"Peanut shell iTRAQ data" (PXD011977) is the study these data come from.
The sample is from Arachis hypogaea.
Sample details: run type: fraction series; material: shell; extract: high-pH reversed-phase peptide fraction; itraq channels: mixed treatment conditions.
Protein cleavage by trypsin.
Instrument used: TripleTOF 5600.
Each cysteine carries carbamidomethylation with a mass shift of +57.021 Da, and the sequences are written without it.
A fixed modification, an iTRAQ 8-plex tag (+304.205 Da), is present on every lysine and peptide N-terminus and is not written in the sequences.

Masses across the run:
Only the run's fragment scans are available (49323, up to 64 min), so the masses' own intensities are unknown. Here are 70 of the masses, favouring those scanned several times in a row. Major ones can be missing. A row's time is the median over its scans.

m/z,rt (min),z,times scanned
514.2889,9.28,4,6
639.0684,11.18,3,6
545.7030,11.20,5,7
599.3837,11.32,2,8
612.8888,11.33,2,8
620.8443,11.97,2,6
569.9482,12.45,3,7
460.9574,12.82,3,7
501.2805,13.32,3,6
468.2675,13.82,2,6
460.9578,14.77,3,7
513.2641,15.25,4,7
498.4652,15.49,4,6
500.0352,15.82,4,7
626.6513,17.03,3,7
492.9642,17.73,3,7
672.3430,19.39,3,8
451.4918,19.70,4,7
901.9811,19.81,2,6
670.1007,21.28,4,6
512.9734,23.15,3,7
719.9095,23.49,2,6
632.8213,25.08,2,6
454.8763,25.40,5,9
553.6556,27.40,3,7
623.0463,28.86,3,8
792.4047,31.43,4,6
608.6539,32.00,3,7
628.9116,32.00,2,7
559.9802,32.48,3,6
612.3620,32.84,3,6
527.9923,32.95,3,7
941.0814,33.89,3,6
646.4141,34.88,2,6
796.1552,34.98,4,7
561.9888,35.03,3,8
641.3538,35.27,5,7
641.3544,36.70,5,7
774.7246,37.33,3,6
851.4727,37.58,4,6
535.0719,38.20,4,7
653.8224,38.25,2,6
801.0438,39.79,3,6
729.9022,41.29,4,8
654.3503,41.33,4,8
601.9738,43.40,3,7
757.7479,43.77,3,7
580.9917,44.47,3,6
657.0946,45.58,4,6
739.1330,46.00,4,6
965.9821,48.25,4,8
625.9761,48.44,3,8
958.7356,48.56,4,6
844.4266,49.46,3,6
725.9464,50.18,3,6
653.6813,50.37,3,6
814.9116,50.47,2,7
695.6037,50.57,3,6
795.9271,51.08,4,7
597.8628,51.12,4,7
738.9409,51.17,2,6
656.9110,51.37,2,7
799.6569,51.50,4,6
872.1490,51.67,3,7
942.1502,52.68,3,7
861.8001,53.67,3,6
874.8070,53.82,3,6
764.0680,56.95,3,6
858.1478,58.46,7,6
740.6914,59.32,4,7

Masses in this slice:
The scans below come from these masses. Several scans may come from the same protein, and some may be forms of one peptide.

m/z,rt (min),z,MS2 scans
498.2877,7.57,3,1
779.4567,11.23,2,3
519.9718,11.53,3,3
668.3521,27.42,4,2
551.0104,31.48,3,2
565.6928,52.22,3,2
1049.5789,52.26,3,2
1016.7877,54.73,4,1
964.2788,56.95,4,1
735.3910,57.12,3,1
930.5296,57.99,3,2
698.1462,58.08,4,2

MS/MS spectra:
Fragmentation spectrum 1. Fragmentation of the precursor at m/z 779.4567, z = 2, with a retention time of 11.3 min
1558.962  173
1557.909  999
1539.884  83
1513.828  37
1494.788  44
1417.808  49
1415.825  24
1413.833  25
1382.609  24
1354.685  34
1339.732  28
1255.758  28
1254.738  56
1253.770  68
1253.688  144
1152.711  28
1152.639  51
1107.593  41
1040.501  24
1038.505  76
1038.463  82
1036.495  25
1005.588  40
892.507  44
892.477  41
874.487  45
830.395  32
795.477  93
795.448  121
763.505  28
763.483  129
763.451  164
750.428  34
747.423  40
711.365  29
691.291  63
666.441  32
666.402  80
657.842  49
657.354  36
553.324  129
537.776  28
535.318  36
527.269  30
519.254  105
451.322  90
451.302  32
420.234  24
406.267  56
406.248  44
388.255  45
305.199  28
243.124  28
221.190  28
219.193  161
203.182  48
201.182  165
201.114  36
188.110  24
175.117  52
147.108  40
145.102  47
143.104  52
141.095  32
ID: TFIEPSQK
Posterior probability: 99%
Other contenders: nothing close
From: amidophosphoribosyltransferase (Ahy_A03g016364, A0A445E319)
Annotated peaks:
b1	406.267
y1	451.322
b2-H2O	535.318
b2	553.324
b3	666.402
y4	763.451
b4	795.448
b5-H2O	874.487
b5	892.507
y6	1005.588
b7	1107.593
y7	1152.639
parent	1557.909

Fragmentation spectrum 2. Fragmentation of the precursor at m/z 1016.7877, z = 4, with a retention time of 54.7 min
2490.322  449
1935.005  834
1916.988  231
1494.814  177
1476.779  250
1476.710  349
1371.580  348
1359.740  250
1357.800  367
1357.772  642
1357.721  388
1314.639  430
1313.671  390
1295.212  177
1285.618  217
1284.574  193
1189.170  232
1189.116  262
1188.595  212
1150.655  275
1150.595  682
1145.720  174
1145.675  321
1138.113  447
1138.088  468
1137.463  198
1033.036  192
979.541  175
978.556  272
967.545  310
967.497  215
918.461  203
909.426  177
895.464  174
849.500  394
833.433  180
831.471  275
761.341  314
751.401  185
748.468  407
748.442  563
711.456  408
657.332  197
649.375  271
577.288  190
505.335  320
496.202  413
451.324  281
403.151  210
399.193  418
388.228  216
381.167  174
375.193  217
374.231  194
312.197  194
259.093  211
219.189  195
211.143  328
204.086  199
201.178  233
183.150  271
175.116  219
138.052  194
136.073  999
ID: SISGVTEN(deam)GYYVITPLMPVENHPDSVTFPILVNR
Posterior probability: 95%
Other contenders: nothing close
From: SURF1-like protein (Ahy_A05g022808, A0A445D1K8)
Annotated peaks:
y1	175.116
y3	388.228
int PDSV	399.193
int TEN(deam)G	403.151
b2	505.335
b4	649.375
y6	711.456
b5	748.442
b6	849.500
y17(2+)	967.497
b7	978.556
y18(2+)	1033.036
y20(2+)	1138.088
y10	1145.675
b9	1150.595
b10	1313.671
y12	1357.772
b11	1476.710
y13-H2O	1476.779
y13	1494.814
y17-NH3	1916.988

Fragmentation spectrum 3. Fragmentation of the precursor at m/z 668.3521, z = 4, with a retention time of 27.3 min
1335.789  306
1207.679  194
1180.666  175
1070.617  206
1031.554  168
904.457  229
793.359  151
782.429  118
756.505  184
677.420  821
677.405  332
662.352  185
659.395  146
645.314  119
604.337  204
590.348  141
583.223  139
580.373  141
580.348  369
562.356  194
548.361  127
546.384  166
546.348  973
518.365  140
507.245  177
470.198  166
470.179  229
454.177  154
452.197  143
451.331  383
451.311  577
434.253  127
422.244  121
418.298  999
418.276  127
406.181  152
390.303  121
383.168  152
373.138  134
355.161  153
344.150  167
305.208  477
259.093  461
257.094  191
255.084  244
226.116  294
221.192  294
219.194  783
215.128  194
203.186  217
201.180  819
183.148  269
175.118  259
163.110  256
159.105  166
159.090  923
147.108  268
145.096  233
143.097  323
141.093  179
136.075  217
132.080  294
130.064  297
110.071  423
ID: LQPIEGAGHMPQEDWPEK
Posterior probability: 99%
Other contenders: nothing close
From: Haloalkane dehalogenase (Ahy_B09g094671, A0A444XC47)
Annotated peaks:
immonium H	110.071
immonium W	159.090
int PQE	355.161
int QED	373.138
a1	390.303
b1	418.298
y1	451.311
a2	518.365
b2	546.348
y2-H2O	562.356
b9(2+)	604.337
y3-H2O	659.395
y3	677.420
b4	756.505
b12(2+)	782.429
b14(2+)	904.457
b8	1070.617
b9	1207.679

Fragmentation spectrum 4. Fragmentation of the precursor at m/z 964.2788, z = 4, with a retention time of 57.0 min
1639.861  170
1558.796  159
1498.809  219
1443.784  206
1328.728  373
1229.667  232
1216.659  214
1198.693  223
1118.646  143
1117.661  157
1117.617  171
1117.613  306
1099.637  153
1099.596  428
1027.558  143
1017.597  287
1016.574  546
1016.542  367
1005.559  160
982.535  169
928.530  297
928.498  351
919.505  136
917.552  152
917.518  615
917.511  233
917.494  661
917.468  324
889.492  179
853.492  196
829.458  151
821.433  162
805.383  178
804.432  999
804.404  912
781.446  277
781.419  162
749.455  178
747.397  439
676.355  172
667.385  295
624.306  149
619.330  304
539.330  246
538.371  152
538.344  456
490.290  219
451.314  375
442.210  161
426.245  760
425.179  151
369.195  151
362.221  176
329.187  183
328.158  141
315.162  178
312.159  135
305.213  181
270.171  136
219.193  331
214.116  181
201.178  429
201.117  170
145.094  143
ID: GQEGAGIVTVNNNVLQSITGVGLVSDVFNESK
Posterior probability: 99%
Other contenders: nothing close
From: amidophosphoribosyltransferase (Ahy_A03g016364, A0A445E319)
Annotated peaks:
int GVG	214.116
cleaved tag	305.213
int TVN	315.162
int VNN	328.158
y1	451.314
b2	490.290
y2	538.344
b3	619.330
y3	667.385
b4	676.355
b5	747.397
y4	781.446
b6	804.404
b7	917.494
y5	928.498
b8	1016.574
y6	1027.558
b9-H2O	1099.596
b9	1117.617
b10-H2O	1198.693
b10	1216.659
y11	1498.809
b13	1558.796
b14-H2O	1639.861

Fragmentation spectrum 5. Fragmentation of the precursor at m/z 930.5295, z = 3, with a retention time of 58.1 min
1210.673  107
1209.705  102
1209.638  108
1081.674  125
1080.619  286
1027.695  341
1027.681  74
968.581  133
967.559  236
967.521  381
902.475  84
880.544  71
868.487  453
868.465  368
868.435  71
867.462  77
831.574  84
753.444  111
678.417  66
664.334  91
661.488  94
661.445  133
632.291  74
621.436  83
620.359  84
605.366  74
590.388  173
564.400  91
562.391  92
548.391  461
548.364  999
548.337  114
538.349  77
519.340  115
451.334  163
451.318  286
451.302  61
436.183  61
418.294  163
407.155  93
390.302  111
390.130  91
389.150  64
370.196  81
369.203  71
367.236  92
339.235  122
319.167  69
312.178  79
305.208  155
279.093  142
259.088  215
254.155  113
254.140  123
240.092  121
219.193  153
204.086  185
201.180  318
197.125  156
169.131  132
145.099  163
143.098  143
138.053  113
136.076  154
ID: LTAYDVLEQYDFPVGLLPK
Posterior probability: 99%
Other contenders: nothing close
From: DUF538 domain-containing protein (Ahy_B06g080557, A0A444YID0)
Annotated peaks:
immonium Y	136.076
int PVGL	367.236
a1	390.302
int QYD	407.155
b1	418.294
y1	451.318
b2	519.340
y2	548.364
a3	562.391
b3	590.388
y3	661.445
b4	753.444
y5	831.574
b5	868.465
b6	967.559
y7	1027.681
b7	1080.619

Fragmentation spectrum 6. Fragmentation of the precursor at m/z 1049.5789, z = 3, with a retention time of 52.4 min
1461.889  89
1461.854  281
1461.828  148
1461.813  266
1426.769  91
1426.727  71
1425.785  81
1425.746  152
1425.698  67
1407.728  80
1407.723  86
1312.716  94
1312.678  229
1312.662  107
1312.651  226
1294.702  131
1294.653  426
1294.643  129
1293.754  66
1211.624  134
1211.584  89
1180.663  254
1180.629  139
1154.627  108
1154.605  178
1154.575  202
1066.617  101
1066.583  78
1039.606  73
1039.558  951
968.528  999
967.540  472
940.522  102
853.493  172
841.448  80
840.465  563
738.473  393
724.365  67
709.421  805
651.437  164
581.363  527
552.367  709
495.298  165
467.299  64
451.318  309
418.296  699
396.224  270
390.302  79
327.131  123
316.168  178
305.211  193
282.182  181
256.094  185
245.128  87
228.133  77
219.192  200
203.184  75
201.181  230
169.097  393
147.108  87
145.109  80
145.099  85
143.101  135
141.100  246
ID: none found

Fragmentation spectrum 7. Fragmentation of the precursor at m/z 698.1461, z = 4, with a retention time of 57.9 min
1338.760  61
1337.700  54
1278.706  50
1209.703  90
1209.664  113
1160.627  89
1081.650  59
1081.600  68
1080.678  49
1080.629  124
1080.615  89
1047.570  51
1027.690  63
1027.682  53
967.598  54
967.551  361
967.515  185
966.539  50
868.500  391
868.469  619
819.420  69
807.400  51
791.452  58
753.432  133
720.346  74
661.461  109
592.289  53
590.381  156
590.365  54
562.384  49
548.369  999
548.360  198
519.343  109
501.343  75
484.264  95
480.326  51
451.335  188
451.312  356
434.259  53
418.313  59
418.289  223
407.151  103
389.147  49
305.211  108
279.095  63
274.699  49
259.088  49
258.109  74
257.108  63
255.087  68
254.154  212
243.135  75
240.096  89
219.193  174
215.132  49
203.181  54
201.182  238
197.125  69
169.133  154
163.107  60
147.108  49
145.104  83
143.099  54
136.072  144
Same neutral mass as scan 5, at another charge and at about the same time. The peaks in common include that scan's b3, b4, b5, b6, b7, y1, y2 and y7.
ID: LTAYDVLEQYDFPVGLLPK
Posterior probability: 99%
Other contenders: nothing close
From: DUF538 domain-containing protein (Ahy_B06g080557, A0A444YID0)
Annotated peaks:
int EQ-H2O	240.096
int LE	243.135
int EQ	258.109
int YD	279.095
cleaved tag	305.211
b1	418.289
y1	451.312
b2-H2O	501.343
b2	519.343
y2	548.369
a3	562.384
b3	590.381
y3	661.461
b4	753.432
b5	868.469
b6	967.551
y7	1027.682
b7	1080.629
b8	1209.664
b9	1337.700

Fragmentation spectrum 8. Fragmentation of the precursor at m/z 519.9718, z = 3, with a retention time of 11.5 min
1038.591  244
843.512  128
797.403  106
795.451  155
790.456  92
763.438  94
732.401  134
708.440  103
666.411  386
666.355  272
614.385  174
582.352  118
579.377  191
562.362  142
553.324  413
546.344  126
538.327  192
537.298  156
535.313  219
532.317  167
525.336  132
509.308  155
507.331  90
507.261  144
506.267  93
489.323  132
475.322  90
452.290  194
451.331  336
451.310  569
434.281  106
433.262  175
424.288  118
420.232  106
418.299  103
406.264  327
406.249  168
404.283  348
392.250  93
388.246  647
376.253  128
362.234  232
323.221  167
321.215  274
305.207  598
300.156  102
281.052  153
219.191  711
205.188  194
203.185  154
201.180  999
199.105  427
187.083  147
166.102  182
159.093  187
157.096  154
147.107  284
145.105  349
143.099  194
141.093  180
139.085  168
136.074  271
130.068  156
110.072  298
Same neutral mass as scan 1, in a different charge state and at about the same time. The peaks in common include scan 1's b1, b2, b3, b4 and y1.
ID: TFIEPSQK
Posterior probability: 98%
Other contenders: nothing close
From: amidophosphoribosyltransferase (Ahy_A03g016364, A0A445E319)
Annotated peaks:
b1	406.264
y1	451.310
a2	525.336
b2-H2O	535.313
b2	553.324
y2	579.377
b3	666.411
b4	795.451

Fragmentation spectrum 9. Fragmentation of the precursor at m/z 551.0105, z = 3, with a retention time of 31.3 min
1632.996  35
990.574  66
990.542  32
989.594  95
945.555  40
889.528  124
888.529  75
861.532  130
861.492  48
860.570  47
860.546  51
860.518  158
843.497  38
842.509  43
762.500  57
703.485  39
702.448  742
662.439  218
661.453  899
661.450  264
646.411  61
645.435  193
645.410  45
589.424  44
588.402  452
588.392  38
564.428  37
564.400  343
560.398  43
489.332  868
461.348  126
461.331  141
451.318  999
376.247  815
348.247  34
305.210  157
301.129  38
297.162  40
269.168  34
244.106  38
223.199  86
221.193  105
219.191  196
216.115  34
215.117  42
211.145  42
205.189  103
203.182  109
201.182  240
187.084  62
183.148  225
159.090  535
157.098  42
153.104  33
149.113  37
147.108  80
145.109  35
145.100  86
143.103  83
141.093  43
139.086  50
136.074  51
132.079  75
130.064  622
ID: none found

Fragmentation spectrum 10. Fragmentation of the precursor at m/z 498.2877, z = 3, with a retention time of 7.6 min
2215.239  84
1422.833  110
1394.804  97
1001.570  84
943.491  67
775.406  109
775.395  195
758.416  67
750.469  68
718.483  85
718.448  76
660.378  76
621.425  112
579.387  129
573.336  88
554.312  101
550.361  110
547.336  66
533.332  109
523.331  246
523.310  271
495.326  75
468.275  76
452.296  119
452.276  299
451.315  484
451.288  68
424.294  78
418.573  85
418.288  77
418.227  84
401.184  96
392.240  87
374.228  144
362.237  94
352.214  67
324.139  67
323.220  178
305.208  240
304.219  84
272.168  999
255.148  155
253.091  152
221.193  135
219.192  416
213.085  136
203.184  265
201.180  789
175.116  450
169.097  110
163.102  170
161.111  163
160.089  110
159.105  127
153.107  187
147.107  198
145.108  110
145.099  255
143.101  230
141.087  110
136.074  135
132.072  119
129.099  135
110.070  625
ID: FAHDPAVK
Posterior probability: 90%
Other contenders: nothing close
From: glutathione transferase (Ahy_B03g062659, A0A444ZV31)
Annotated peaks:
immonium H	110.070
a1	424.294
y1	451.315
b1	452.276
a2	495.326
b2	523.310
y3	621.425
b3	660.378
y4	718.483
b4	775.406
b6	943.491

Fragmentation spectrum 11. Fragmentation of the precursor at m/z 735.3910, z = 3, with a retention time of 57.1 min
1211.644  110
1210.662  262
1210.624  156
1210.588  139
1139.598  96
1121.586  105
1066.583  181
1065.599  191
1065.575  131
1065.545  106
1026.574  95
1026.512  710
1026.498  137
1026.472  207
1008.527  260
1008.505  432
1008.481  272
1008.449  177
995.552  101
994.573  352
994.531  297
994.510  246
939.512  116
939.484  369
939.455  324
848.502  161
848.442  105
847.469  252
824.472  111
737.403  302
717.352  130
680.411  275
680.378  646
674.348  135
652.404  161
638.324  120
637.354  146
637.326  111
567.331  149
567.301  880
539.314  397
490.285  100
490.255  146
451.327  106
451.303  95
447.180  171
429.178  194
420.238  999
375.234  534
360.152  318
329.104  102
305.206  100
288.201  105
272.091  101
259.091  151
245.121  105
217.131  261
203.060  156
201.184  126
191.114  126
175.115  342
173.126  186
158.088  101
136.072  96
ID: DFIGSDSLAFLPFDSLR
Posterior probability: 99%
Other contenders: nothing close
From: amidophosphoribosyltransferase (Ahy_A03g016364, A0A445E319)
Annotated peaks:
y1	175.115
y2	288.201
int PFD	360.152
y3	375.234
b1	420.238
y4	490.255
a2	539.314
b2	567.301
y5	637.326
a3	652.404
b3	680.378
y6-NH3	717.352
b4	737.403
y7	847.469
b6	939.484
y8	994.531
b7-H2O	1008.505
b7	1026.498
y9	1065.575
b8-H2O	1121.586
b8	1139.598
b9	1210.624

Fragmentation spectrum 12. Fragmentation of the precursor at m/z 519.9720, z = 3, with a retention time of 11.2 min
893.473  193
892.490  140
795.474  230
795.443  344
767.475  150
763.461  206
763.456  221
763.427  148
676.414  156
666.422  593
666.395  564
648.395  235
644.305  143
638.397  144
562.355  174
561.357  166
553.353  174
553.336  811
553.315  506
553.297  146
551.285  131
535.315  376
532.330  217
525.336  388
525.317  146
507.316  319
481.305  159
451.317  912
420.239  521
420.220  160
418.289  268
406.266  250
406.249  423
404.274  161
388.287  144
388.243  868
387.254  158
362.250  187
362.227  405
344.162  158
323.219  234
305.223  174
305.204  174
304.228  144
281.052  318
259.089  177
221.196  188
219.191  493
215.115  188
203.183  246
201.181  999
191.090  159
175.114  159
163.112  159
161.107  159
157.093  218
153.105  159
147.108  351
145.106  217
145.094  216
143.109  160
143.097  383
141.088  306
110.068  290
The same precursor as scan 8 and at about the same time. The peaks in common include that scan's b1, b2, b3, b4 and y1.
ID: TFIEPSQK
Posterior probability: 99%
Other contenders: nothing close
From: amidophosphoribosyltransferase (Ahy_A03g016364, A0A445E319)
Annotated peaks:
b1	406.266
y1	451.317
a2	525.336
b2-H2O	535.315
b2	553.336
y2-NH3	562.355
b3-H2O	648.395
b3	666.422
y4	763.461
b4	795.443
y5	892.490

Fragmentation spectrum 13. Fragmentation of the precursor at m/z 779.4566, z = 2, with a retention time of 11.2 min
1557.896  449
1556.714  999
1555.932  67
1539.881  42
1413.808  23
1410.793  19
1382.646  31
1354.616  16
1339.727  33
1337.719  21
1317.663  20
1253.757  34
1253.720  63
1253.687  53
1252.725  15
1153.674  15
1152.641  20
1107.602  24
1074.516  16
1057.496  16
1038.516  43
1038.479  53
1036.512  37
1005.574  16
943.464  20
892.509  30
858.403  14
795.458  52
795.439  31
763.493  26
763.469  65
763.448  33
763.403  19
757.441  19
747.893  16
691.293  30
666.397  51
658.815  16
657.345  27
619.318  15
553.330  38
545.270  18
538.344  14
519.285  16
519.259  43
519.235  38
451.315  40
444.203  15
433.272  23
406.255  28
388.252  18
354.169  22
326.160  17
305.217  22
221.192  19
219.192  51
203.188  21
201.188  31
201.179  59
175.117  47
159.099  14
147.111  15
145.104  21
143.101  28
The same precursor as scan 1 and at about the same time. The peaks in common include that scan's b2, b4, b5, b7, y1, y6 and y7.
ID: TFIEPSQK
Posterior probability: 90%
Other contenders: nothing close
From: amidophosphoribosyltransferase (Ahy_A03g016364, A0A445E319)
Annotated peaks:
b1	406.255
y1	451.315
b2	553.330
y3	666.397
y4	763.469
b4	795.458
b5	892.509
y6	1005.574
b7	1107.602
y7	1152.641
parent	1557.896

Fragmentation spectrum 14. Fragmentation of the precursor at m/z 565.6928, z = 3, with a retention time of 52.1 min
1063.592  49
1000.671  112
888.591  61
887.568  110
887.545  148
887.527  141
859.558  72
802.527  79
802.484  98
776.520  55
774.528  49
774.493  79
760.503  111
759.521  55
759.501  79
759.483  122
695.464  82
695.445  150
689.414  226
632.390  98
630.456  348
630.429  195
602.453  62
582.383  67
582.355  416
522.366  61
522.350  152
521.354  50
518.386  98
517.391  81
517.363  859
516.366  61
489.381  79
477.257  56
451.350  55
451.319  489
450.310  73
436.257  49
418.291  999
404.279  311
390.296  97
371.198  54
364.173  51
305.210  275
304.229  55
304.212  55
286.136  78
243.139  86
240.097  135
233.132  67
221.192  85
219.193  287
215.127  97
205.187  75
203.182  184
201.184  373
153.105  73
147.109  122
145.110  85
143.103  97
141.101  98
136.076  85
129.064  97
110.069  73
ID: LVIEQLLMK
Posterior probability: 99%
Other contenders: nothing close
From: Protein KAKU4 (Ahy_B08g089639, A0A444XYE4)
Annotated peaks:
cleaved tag	305.210
a1	390.296
b1	418.291
y1	451.319
b2	517.363
y2	582.355
a3	602.453
b3	630.456
y3	695.445
b4	759.483
b5	887.545

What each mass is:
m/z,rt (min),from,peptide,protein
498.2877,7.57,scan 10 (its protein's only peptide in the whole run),FAHDPAVK,glutathione transferase (A0A444ZV31) (rests on one peptide)
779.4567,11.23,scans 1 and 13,TFIEPSQK,amidophosphoribosyltransferase (A0A445E319)
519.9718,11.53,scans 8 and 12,TFIEPSQK,amidophosphoribosyltransferase (A0A445E319)
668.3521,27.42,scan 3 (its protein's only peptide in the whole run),LQPIEGAGHMPQEDWPEK,Haloalkane dehalogenase (A0A444XC47) (rests on one peptide)
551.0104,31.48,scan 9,unlabelled,-
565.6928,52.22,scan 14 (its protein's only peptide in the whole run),LVIEQLLMK,Protein KAKU4 (A0A444XYE4) (rests on one peptide)
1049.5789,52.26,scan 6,unlabelled,-
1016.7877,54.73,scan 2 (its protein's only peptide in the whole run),SISGVTEN(deam)GYYVITPLMPVENHPDSVTFPILVNR,SURF1-like protein (A0A445D1K8) (rests on one peptide)
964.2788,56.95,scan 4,GQEGAGIVTVNNNVLQSITGVGLVSDVFNESK,amidophosphoribosyltransferase (A0A445E319)
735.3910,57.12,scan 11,DFIGSDSLAFLPFDSLR,amidophosphoribosyltransferase (A0A445E319)
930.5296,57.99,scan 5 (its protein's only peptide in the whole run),LTAYDVLEQYDFPVGLLPK,DUF538 domain-containing protein (A0A444YID0) (rests on one peptide)
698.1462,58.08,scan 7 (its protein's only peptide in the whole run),LTAYDVLEQYDFPVGLLPK,DUF538 domain-containing protein (A0A444YID0) (rests on one peptide)

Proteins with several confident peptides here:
- Scans 1, 4, 8, 11, 12 and 13: 3 peptides of amidophosphoribosyltransferase (Ahy_A03g016364, A0A445E319). These scans cover residues 113-144, 398-405 and 492-508 of its 581 residues.